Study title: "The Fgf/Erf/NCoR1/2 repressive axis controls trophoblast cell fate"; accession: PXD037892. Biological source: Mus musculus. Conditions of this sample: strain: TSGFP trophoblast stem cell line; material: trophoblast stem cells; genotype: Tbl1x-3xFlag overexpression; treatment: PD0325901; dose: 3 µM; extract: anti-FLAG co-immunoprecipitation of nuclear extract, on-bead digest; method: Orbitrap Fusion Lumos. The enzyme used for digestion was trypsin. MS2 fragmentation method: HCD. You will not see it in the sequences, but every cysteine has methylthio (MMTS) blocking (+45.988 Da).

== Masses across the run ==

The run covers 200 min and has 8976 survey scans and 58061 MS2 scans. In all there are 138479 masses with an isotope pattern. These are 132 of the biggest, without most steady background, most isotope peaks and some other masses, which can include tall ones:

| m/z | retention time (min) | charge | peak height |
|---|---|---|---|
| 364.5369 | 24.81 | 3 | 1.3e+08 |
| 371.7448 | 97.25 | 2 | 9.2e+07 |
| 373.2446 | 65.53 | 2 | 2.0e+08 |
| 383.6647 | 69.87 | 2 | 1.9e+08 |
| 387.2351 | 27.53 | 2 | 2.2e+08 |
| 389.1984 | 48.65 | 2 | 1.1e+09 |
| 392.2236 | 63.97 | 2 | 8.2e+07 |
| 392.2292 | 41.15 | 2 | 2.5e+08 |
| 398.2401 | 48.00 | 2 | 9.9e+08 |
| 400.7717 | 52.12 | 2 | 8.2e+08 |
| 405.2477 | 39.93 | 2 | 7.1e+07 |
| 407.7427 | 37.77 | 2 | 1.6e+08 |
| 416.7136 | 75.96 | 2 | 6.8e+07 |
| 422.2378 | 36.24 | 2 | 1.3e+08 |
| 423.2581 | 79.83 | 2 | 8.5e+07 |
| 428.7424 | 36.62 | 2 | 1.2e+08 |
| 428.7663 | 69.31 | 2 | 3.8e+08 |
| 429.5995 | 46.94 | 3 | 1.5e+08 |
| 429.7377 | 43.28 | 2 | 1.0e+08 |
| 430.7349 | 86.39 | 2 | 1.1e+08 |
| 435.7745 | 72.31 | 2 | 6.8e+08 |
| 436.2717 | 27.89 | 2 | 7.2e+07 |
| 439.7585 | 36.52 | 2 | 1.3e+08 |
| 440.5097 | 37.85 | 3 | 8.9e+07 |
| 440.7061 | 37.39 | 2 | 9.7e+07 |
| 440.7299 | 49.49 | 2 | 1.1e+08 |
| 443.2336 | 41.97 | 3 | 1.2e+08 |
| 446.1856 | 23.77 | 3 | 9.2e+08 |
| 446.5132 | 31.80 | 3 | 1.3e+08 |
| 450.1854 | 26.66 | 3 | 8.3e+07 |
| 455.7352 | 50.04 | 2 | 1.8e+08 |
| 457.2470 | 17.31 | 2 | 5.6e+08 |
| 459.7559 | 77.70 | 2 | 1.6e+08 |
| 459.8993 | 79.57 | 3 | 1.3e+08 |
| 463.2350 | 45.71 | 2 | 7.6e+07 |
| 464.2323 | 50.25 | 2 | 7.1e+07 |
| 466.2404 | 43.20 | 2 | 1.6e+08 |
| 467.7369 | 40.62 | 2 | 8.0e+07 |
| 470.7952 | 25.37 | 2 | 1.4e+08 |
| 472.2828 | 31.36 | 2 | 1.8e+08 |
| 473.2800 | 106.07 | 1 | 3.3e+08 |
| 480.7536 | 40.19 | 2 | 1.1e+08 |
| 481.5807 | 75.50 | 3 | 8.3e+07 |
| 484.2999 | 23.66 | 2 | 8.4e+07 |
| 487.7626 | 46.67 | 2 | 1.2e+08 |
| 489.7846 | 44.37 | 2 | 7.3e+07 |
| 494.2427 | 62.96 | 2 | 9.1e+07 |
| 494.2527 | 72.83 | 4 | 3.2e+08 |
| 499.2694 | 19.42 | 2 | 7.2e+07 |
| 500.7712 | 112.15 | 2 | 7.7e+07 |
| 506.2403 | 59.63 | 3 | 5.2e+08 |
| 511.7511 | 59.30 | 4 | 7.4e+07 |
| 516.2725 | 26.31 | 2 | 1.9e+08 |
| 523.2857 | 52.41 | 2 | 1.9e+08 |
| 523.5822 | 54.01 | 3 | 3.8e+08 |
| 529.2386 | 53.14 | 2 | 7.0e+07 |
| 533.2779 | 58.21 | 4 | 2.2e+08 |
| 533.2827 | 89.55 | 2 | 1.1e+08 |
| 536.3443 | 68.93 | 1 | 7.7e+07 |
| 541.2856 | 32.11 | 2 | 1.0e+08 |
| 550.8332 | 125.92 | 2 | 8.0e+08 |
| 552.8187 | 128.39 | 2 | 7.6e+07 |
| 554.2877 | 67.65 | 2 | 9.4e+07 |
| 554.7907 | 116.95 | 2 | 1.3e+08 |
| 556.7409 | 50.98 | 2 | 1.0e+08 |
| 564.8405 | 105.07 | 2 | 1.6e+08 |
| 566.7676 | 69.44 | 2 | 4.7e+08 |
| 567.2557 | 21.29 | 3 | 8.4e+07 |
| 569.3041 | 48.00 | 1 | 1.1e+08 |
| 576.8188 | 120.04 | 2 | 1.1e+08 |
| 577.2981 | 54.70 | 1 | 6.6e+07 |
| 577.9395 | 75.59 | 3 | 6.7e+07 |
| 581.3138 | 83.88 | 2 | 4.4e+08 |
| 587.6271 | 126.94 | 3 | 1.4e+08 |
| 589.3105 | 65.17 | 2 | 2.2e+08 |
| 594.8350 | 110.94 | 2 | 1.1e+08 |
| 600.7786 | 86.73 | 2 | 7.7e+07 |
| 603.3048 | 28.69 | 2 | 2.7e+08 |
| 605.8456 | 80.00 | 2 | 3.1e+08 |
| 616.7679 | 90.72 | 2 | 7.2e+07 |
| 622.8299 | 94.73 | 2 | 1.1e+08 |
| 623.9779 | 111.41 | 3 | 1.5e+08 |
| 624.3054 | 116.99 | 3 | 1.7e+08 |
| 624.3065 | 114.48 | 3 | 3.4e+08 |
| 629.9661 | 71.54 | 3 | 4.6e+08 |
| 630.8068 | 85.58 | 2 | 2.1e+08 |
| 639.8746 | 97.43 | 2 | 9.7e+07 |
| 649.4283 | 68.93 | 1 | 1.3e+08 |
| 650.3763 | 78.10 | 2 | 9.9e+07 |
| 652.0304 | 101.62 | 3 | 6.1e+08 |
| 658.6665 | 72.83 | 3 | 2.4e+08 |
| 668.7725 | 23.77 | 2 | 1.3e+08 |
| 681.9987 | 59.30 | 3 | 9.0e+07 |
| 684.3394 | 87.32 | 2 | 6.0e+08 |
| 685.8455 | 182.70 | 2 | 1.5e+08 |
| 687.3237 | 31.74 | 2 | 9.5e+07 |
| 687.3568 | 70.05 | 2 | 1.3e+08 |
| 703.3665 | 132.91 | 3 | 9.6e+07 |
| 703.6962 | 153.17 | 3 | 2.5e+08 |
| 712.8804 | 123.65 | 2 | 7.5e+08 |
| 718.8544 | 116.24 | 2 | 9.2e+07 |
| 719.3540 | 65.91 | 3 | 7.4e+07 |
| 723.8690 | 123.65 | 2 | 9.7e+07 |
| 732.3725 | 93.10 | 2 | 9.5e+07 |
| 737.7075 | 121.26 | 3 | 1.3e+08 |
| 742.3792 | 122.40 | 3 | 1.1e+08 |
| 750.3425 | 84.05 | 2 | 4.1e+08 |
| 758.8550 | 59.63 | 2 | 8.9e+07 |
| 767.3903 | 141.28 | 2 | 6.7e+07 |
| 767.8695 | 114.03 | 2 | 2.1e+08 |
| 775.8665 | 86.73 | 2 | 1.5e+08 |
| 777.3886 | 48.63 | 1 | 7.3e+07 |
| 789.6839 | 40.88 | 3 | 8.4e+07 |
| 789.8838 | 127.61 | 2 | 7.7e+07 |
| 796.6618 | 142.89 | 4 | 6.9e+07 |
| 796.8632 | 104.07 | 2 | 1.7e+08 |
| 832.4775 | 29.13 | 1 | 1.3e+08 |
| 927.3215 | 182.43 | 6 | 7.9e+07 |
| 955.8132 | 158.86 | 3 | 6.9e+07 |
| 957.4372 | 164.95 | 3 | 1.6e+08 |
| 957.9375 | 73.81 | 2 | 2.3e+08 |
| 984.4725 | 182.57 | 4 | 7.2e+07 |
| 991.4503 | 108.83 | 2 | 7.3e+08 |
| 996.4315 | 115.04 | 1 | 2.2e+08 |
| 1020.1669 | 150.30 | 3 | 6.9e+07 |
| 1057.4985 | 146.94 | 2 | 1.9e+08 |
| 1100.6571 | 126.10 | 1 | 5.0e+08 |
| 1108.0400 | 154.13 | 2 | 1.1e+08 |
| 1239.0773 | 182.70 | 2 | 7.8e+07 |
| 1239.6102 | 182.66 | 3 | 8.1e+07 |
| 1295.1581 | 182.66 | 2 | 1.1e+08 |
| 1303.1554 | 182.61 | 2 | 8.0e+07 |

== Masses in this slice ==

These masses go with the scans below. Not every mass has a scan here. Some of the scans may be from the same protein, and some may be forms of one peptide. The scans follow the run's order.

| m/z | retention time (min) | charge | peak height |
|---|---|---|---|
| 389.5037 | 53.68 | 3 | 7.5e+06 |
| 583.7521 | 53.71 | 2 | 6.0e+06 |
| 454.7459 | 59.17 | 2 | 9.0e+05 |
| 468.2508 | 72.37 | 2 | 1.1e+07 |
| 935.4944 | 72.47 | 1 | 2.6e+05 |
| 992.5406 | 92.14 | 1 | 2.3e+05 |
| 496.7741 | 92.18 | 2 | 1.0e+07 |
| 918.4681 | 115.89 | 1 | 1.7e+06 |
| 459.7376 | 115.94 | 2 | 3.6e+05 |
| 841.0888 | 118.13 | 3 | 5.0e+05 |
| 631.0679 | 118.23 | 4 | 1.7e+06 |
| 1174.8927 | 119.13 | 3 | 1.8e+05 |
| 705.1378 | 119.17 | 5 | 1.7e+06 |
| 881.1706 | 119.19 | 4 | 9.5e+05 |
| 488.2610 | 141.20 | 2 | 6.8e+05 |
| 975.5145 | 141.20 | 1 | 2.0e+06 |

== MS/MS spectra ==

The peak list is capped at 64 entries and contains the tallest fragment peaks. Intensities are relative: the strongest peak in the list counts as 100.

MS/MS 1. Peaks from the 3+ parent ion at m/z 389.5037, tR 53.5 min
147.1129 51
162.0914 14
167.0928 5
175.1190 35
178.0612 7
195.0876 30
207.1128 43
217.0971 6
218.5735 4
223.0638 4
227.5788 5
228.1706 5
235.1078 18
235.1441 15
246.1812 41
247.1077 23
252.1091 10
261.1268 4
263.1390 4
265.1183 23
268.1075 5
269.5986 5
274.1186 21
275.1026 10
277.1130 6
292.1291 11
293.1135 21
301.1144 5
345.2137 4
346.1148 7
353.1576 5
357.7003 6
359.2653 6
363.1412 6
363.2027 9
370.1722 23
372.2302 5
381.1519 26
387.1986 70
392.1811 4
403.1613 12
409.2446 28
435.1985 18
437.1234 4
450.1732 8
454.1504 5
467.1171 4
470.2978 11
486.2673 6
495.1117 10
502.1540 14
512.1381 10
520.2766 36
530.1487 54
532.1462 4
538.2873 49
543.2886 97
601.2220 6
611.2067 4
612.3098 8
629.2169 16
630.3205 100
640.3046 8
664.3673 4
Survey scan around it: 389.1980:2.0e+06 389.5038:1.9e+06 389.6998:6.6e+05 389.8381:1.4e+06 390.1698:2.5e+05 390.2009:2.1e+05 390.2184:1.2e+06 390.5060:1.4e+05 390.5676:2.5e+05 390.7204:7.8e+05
Top candidate: GHGECVEYVK - 99%
Protein: Histone deacetylase 3 (Hdac3, O88895)
Peak annotations:
147.1129 → y1+
167.0928 → a2+
195.0876 → b2+
228.1706 → y2-H2O+
246.1812 → y2+
252.1091 → b3+
353.1576 → a4+
363.1412 → b4-H2O+
381.1519 → b4+
392.1811 → internal VEY
409.2446 → y3+
502.1540 → a5+
512.1381 → b5-H2O+
520.2766 → y4-H2O+
530.1487 → b5+
538.2873 → y4+
601.2220 → a6+
611.2067 → b6-H2O+
629.2169 → b6+
Another precursor seems to contribute: FSGVPDR (2+), giving y1+ 175.1190, b2+ 235.1078, b3+ 292.1291, y3+ 387.1986, y4+ 486.2673, y5+ 543.2886, y6+ 630.3205

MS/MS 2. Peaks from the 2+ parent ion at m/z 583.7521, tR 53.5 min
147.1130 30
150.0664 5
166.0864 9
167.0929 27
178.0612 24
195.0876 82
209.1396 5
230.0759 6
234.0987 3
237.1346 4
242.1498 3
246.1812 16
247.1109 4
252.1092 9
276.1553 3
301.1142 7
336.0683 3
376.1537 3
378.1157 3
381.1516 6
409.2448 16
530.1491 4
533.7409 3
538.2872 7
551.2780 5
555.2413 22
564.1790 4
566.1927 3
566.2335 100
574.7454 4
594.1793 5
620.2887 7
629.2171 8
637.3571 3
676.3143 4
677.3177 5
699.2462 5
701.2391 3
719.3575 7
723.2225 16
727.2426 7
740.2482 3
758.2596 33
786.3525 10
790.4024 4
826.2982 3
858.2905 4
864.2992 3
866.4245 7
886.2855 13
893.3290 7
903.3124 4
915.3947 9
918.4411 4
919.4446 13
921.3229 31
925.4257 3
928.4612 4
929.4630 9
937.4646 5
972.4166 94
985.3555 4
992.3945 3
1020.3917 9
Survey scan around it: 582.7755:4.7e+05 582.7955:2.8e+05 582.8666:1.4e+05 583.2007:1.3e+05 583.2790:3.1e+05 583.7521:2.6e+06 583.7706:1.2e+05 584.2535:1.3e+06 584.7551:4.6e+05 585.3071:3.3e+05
The same neutral mass as scan 1, at another charge and at about the same time. The peaks in common include that scan's b3+, b4+, b5+, b6+, y1+, y2+, y3+ and y4+.
Top candidate: GHGECVEYVK - 99%
Protein: Histone deacetylase 3 (Hdac3, O88895)
Peak annotations:
147.1130 → y1+
167.0929 → a2+
195.0876 → b2+
234.0987 → b3-H2O+
246.1812 → y2+
252.1092 → b3+
336.0683 → internal GEC
378.1157 → internal ECV
381.1516 → b4+
409.2448 → y3+
530.1491 → b5+
538.2872 → y4+
555.2413 → y9++
574.7454 → p-H2O++
629.2171 → b6+
637.3571 → y5+
740.2482 → b7-H2O+
758.2596 → b7+
786.3525 → y6+
893.3290 → a8+
903.3124 → b8-H2O+
915.3947 → y7+
921.3229 → b8+
972.4166 → y8+
992.3945 → a9+
1020.3917 → b9+
Another precursor seems to contribute: NDAFVAADSEK (2+), giving b2+ 230.0759, y2+ 276.1553, b3+ 301.1142, y6+ 620.2887, y7+ 719.3575, y8+ 866.4245, y9+ 937.4646

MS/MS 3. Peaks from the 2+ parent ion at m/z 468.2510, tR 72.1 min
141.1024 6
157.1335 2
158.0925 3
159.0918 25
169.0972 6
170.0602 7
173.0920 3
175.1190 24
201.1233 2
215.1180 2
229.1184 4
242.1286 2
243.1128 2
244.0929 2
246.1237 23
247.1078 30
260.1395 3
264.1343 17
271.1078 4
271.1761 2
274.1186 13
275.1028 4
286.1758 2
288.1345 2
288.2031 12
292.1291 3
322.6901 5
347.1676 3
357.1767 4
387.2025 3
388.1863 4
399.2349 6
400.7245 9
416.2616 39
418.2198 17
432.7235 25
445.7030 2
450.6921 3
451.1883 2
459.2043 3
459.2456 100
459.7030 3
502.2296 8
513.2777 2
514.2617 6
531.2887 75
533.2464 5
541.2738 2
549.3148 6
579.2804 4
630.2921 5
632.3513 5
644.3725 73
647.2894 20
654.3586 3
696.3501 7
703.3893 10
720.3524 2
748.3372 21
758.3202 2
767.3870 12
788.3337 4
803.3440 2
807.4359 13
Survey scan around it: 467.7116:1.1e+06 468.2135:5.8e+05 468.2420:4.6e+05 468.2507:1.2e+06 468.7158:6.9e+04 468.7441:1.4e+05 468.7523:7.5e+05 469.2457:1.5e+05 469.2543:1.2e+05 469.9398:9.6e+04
Top candidate: QYLDQIR - 99%
Protein: Histone deacetylase 3 (Hdac3, O88895)
Peak annotations:
158.0925 → y1-NH3+
175.1190 → y1+
201.1233 → internal LD-CO
229.1184 → internal LD
244.0929 → internal DQ
264.1343 → a2+
271.1761 → y2-NH3+
274.1186 → b2-H2O+
275.1028 → b2-NH3+
288.2031 → y2+
292.1291 → b2+
322.6901 → y5++
357.1767 → internal LDQ
387.2025 → b3-H2O+
388.1863 → b3-NH3+
399.2349 → y3-NH3+
416.2616 → y3+
459.2456 → p-H2O++
502.2296 → b4-H2O+
513.2777 → y4-H2O+
514.2617 → y4-NH3+
531.2887 → y4+
630.2921 → b5-H2O+
644.3725 → y5+
807.4359 → y6+
Another precursor seems to contribute: WTNDGWR (2+), giving b2+ 288.1345, y3+ 418.2198, y4+ 533.2464, y5+ 647.2894, y6+ 748.3372

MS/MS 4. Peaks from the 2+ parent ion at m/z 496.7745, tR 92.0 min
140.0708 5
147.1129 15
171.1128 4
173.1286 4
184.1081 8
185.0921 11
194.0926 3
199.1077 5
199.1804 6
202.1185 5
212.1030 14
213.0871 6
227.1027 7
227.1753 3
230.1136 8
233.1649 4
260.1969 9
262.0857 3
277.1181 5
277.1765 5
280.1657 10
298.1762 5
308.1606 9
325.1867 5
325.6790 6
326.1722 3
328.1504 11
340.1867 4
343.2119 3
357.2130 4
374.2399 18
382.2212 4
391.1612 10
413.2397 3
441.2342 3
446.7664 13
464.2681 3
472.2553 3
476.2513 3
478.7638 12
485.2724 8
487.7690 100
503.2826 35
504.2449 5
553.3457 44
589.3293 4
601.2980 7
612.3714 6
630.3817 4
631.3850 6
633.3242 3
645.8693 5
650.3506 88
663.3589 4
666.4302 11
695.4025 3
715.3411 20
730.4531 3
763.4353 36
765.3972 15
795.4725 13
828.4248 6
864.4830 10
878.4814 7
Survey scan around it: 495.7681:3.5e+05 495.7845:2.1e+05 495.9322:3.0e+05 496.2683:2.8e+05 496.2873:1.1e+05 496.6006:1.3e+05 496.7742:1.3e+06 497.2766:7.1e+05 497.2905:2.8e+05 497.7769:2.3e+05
Top candidate: QTIFENLK - 99%
Protein: Histone deacetylase 3 (Hdac3, O88895)
Peak annotations:
147.1129 → y1+
202.1185 → a2+
212.1030 → b2-H2O+
213.0871 → b2-NH3+
230.1136 → b2+
260.1969 → y2+
277.1181 → internal FE
325.1867 → b3-H2O+
325.6790 → y5++
326.1722 → b3-NH3+
357.2130 → y3-NH3+
374.2399 → y3+
382.2212 → y6++
391.1612 → internal FEN
472.2553 → b4-H2O+
485.2724 → y4-H2O+
487.7690 → p-H2O++
503.2826 → y4+
504.2449 → internal IFEN
601.2980 → b5-H2O+
633.3242 → y5-NH3+
650.3506 → y5+
715.3411 → b6-H2O+
763.4353 → y6+
828.4248 → b7-H2O+
864.4830 → y7+

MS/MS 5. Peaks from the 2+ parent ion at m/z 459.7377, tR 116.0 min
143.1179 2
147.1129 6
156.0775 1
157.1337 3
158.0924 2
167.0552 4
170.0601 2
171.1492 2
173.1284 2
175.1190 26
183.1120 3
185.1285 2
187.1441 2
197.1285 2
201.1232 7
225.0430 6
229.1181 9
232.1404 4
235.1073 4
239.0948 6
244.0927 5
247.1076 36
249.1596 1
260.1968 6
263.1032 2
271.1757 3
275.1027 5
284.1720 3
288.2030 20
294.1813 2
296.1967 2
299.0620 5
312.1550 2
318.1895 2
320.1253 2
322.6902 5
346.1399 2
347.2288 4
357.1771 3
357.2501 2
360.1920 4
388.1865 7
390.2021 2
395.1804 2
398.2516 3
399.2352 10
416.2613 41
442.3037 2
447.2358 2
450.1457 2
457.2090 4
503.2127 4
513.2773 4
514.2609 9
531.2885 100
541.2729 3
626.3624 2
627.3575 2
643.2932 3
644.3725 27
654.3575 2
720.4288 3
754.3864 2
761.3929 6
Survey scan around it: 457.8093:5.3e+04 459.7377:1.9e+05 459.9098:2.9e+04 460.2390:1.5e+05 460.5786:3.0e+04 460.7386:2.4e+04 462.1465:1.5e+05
Relative to scan 3, this peptide measures about 17.03 Da lighter. Shared peaks include that scan's y1+, y2+, y3+, y4+, y5+ and y5++. Shifted by that mass: that scan's b2+ to 275.1027.
Top candidate: [-17.0265]-QYLDQIR - 99%
Protein: Histone deacetylase 3 (Hdac3, O88895)
Peak annotations:
158.0924 → y1-NH3+
175.1190 → y1+
201.1232 → internal LD-CO
229.1181 → internal LD
244.0927 → internal DQ
247.1076 → a2+
271.1757 → y2-NH3+
275.1027 → b2+
288.2030 → y2+
322.6902 → y5++
357.1771 → internal LDQ
360.1920 → a3+
388.1865 → b3+
398.2516 → y3-H2O+
399.2352 → y3-NH3+
416.2613 → y3+
503.2127 → b4+
513.2773 → y4-H2O+
514.2609 → y4-NH3+
531.2885 → y4+
626.3624 → y5-H2O+
644.3725 → y5+

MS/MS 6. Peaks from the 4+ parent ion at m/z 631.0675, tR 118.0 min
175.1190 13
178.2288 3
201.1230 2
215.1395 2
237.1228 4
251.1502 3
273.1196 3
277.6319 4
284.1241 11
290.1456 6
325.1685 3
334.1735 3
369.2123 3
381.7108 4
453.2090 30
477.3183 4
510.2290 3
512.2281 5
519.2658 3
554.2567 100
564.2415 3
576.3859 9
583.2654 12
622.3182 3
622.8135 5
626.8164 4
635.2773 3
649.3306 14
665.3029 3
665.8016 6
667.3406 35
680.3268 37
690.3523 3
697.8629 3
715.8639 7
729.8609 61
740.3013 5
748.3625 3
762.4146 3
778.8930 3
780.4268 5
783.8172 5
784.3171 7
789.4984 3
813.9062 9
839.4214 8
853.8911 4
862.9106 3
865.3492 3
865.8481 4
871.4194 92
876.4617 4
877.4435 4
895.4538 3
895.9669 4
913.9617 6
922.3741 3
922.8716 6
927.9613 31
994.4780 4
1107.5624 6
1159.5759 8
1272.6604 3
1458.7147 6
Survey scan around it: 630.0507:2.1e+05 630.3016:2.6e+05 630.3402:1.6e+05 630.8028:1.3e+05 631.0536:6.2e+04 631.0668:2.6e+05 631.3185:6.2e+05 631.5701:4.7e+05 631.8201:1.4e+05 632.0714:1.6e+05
Top candidate: M[+15.9949]LNHAPSVQIHDVPADLLTYDR - 98%
Protein: Histone deacetylase 3 (Hdac3, O88895)
Peak annotations:
175.1190 → y1+
215.1395 → internal LT
251.1502 → internal IH
273.1196 → y2-NH3+
277.6319 → y4++
284.1241 → internal PAD
290.1456 → y2+
325.1685 → y5-H2O++
334.1735 → y5++
381.7108 → y6-H2O++
453.2090 → y3+
512.2281 → b4+
519.2658 → b14+++
554.2567 → y4+
583.2654 → b5+
622.8135 → b11++
626.8164 → p-NH3++++
649.3306 → y5-H2O+
667.3406 → y5+
690.3523 → b19+++
729.8609 → b13++
762.4146 → y6-H2O+
780.4268 → y6+
813.9062 → b15++
862.9106 → b16-NH3++
871.4194 → b16++
877.4435 → y7-H2O+
895.4538 → y7+
927.9613 → b17++
994.4780 → b9+
1107.5624 → b10+
1458.7147 → b13+

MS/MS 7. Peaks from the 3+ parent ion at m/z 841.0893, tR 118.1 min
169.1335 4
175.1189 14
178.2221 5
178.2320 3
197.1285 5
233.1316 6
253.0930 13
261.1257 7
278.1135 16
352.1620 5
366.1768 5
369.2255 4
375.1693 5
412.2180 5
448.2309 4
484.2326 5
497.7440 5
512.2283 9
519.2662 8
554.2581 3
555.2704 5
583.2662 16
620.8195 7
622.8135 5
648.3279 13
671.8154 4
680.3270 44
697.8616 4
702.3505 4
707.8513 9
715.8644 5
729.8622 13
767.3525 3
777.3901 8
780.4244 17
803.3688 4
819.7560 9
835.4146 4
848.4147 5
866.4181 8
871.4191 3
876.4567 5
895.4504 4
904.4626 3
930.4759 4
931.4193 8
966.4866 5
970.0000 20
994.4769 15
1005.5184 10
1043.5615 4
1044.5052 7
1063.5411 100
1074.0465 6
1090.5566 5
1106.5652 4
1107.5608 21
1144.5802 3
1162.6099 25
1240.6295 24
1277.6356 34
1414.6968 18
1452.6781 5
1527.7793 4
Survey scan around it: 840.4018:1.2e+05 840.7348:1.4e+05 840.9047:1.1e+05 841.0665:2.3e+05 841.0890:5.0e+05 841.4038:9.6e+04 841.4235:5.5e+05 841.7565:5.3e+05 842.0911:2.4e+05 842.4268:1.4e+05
Same neutral mass as scan 6, in a different charge state and at about the same time. The peaks in common include scan 6's b10+, b11++, b13++, b16++, y1+, y4+, y6+ and y7+.
Top candidate: M[+15.9949]LNHAPSVQIHDVPADLLTYDR - 99%
Protein: Histone deacetylase 3 (Hdac3, O88895)
Peak annotations:
175.1189 → y1+
197.1285 → b2-CH4SO+
233.1316 → a2+
253.0930 → internal HD
261.1257 → b2+
352.1620 → internal HDV
366.1768 → internal IHD
375.1693 → b3+
412.2180 → internal PSVQ
448.2309 → y7++
484.2326 → a4+
497.7440 → b9++
512.2283 → b4+
519.2662 → b5-CH4SO+
554.2581 → y4+
555.2704 → a5+
583.2662 → b5+
622.8135 → b11++
671.8154 → b12-NH3++
707.8513 → y12++
729.8622 → b13++
767.3525 → b7+
780.4244 → y6+
819.7560 → p-CH4SO+++
835.4146 → p-NH3+++
848.4147 → b8-H2O+
866.4181 → b8+
871.4191 → b16++
895.4504 → y7+
930.4759 → b9-CH4SO+
966.4866 → y8+
970.0000 → y17++
994.4769 → b9+
1005.5184 → y18++
1043.5615 → b10-CH4SO+
1063.5411 → y9+
1074.0465 → y19++
1107.5608 → b10+
1162.6099 → y10+
1277.6356 → y11+
1414.6968 → y12+
1527.7793 → y13+

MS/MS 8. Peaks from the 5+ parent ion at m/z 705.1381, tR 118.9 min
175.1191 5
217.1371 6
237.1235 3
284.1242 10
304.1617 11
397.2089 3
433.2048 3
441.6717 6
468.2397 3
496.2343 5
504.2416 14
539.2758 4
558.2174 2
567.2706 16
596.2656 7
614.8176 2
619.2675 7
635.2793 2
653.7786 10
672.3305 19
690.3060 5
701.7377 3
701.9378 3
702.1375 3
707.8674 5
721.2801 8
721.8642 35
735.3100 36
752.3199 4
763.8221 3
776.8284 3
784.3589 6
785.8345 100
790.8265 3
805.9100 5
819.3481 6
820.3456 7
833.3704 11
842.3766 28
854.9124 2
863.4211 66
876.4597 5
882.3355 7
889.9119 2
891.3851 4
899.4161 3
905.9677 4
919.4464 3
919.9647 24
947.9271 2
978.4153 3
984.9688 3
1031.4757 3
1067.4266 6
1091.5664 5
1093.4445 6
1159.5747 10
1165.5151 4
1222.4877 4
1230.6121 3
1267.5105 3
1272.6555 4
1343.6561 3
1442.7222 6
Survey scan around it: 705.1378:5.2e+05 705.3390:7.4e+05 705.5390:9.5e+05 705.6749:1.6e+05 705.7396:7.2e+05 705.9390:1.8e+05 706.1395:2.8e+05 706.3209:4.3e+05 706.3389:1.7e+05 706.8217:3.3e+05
Top candidate: MLNHAPSVQIHDVPADLLTYDRTDEADAEER - 99%
Protein: Histone deacetylase 3 (Hdac3, O88895)
Peak annotations:
175.1191 → y1+
217.1371 → a2+
284.1242 → internal PAD
304.1617 → y2+
397.2089 → internal PADL
433.2048 → y3+
468.2397 → a4+
496.2343 → b4+
504.2416 → y4+
539.2758 → a5+
567.2706 → b5+
596.2656 → y10++
614.8176 → b11++
619.2675 → y5+
653.7786 → y11++
672.3305 → b12++
690.3060 → y6+
701.7377 → p-NH3^5
701.9378 → p-NH3^5 isotope
702.1375 → p-NH3^5 2nd isotope
721.8642 → b13++
735.3100 → y12++
776.8284 → y13-H2O++
785.8345 → y13++
805.9100 → b15++
819.3481 → y7+
833.3704 → y14-H2O++
842.3766 → y14++
854.9124 → b16-NH3++
863.4211 → b16++
889.9119 → y15-H2O++
919.9647 → b17++
947.9271 → y16-NH3++
1031.4757 → y18-H2O++
1091.5664 → b10+
1343.6561 → b12+
1442.7222 → b13+

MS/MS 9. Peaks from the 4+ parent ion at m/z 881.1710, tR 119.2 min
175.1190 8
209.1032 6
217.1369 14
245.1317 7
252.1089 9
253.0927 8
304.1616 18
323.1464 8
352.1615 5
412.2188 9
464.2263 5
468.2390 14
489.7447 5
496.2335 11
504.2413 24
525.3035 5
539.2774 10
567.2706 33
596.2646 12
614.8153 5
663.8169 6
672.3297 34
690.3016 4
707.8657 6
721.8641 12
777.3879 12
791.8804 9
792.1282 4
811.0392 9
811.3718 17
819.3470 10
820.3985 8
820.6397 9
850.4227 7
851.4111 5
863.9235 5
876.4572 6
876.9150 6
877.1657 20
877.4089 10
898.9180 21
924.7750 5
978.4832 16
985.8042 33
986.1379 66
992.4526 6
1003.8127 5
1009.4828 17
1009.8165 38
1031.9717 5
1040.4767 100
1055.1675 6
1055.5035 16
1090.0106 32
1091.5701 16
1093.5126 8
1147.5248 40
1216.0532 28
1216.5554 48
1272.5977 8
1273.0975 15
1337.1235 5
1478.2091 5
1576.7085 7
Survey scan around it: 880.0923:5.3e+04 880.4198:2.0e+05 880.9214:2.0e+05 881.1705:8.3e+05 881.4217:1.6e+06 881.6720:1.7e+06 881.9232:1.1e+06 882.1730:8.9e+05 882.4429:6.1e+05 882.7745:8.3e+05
Same neutral mass as scan 8, in a different charge state and at about the same time. Recurring here: that scan's b12++, b13++, y1+, y2+, y4+, y6+, y7+ and y10++.
Top candidate: MLNHAPSVQIHDVPADLLTYDRTDEADAEER - 99%
Protein: Histone deacetylase 3 (Hdac3, O88895)
Peak annotations:
175.1190 → y1+
209.1032 → internal HA
217.1369 → a2+
245.1317 → b2+
252.1089 → internal NH
253.0927 → internal HD
304.1616 → y2+
323.1464 → internal NHA
352.1615 → internal HDV
412.2188 → internal PSVQ
468.2390 → a4+
489.7447 → b9++
496.2335 → b4+
504.2413 → y4+
525.3035 → internal PSVQI
539.2774 → a5+
567.2706 → b5+
596.2646 → y10++
614.8153 → b11++
663.8169 → b12-NH3++
672.3297 → b12++
690.3016 → y6+
721.8641 → b13++
811.0392 → y21+++
811.3718 → y21+++ isotope
819.3470 → y7+
850.4227 → b8+
876.9150 → p-NH3++++
877.1657 → p-NH3++++ isotope
877.4089 → p-NH3++++ 2nd isotope
898.9180 → y15++
978.4832 → b9+
985.8042 → y26+++
986.1379 → y26+++ isotope
1009.4828 → y27+++
1009.8165 → y27+++ isotope
1031.9717 → y18-NH3++
1040.4767 → y18++
1055.1675 → y28+++
1055.5035 → y28+++ isotope
1090.0106 → y19++
1091.5701 → b10+
1147.5248 → y20++
1216.0532 → y21++
1216.5554 → y21++ isotope
1272.5977 → y22++
1273.0975 → y22++ isotope
1478.2091 → y26++

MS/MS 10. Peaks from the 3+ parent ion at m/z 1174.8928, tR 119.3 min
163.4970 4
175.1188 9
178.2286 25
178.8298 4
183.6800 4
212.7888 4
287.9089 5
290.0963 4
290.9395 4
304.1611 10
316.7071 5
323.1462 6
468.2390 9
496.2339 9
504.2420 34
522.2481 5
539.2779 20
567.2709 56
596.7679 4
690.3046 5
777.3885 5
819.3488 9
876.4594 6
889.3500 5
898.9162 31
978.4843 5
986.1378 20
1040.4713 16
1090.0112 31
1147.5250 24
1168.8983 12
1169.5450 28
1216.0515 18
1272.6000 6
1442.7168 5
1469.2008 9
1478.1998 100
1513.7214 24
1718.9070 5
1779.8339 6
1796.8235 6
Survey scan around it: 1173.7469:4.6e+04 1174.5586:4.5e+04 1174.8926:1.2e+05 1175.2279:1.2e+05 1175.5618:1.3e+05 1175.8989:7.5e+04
Top candidate: MLNHAPSVQIHDVPADLLTYDRTDEADAEER selected as M+1 - 90%
Protein: Histone deacetylase 3 (Hdac3, O88895)
Peak annotations:
175.1188 → y1+
304.1611 → y2+
323.1462 → internal NHA
468.2390 → a4+
496.2339 → b4+
504.2420 → y4+
539.2779 → a5+
567.2709 → b5+
690.3046 → y6+
819.3488 → y7+
898.9162 → y15++
978.4843 → b9+
1040.4713 → y18++
1090.0112 → y19++
1147.5250 → y20++
1216.0515 → y21++
1272.6000 → y22++
1442.7168 → b13+
1469.2008 → y26-H2O++
1478.1998 → y26++
1513.7214 → y27++
1796.8235 → y15+

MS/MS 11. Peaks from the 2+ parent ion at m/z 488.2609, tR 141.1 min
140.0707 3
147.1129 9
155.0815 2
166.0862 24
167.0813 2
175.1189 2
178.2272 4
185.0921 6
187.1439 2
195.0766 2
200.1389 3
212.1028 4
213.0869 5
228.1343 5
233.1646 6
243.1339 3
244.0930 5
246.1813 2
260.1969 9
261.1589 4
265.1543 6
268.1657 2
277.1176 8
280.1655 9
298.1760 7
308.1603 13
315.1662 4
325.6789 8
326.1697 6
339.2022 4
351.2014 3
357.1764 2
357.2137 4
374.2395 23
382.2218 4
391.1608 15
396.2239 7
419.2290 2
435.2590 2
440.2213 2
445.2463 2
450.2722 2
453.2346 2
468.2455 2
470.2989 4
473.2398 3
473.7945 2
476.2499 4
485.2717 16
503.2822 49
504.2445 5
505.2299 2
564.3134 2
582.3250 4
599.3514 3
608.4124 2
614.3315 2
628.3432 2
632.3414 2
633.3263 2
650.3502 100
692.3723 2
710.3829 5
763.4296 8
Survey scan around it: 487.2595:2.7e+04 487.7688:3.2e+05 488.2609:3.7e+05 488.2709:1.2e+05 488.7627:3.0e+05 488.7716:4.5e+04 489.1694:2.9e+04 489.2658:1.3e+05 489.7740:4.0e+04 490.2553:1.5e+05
Relative to scan 4, this peptide measures about 17.03 Da lighter. The peaks in common include that scan's y1+, y2+, y3+, y4+, y5+, y5++, y6+ and y6++. Shifted by that mass: that scan's b2+ to 213.0869.
Top candidate: [-17.0265]-QTIFENLK - 99%
Protein: Histone deacetylase 3 (Hdac3, O88895)
Peak annotations:
147.1129 → y1+
185.0921 → a2+
195.0766 → b2-H2O+
200.1389 → internal NL-CO
213.0869 → b2+
228.1343 → internal NL
233.1646 → internal IF-CO
244.0930 → internal EN
260.1969 → y2+
261.1589 → internal IF
277.1176 → internal FE
298.1760 → a3+
308.1603 → b3-H2O+
325.6789 → y5++
326.1697 → b3+
357.1764 → internal ENL
357.2137 → y3-NH3+
374.2395 → y3+
382.2218 → y6++
391.1608 → internal FEN
445.2463 → a4+
473.2398 → b4+
485.2717 → y4-H2O+
503.2822 → y4+
504.2445 → internal IFEN
632.3414 → y5-H2O+
633.3263 → y5-NH3+
650.3502 → y5+
763.4296 → y6+

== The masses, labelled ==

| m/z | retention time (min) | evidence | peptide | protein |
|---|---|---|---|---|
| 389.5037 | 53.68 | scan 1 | GHGECVEYVK | Hdac3 |
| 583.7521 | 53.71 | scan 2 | GHGECVEYVK | Hdac3 |
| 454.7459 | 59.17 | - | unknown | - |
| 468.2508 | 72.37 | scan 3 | QYLDQIR | Hdac3 |
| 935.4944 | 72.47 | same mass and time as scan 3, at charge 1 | QYLDQIR | Hdac3 |
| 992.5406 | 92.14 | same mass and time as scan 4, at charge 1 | QTIFENLK | Hdac3 |
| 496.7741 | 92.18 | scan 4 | QTIFENLK | Hdac3 |
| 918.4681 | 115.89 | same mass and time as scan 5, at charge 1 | [-17.0265]-QYLDQIR | Hdac3 |
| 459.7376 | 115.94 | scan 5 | [-17.0265]-QYLDQIR | Hdac3 |
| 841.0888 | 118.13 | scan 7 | M[+15.9949]LNHAPSVQIHDVPADLLTYDR | Hdac3 |
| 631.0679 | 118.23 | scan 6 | M[+15.9949]LNHAPSVQIHDVPADLLTYDR | Hdac3 |
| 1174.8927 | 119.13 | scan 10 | MLNHAPSVQIHDVPADLLTYDRTDEADAEER selected as M+1 | Hdac3 |
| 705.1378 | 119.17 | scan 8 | MLNHAPSVQIHDVPADLLTYDRTDEADAEER | Hdac3 |
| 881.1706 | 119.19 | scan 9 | MLNHAPSVQIHDVPADLLTYDRTDEADAEER | Hdac3 |
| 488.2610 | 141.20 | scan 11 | [-17.0265]-QTIFENLK | Hdac3 |
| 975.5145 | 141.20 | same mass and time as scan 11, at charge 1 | [-17.0265]-QTIFENLK | Hdac3 |

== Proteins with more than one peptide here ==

- Scans 1, 2, 3, 4, 5, 6, 7, 8, 9, 10 and 11: 5 peptides of Histone deacetylase 3 (Hdac3, O88895). These scans cover residues 275-284 and 353-398 of its 428 residues.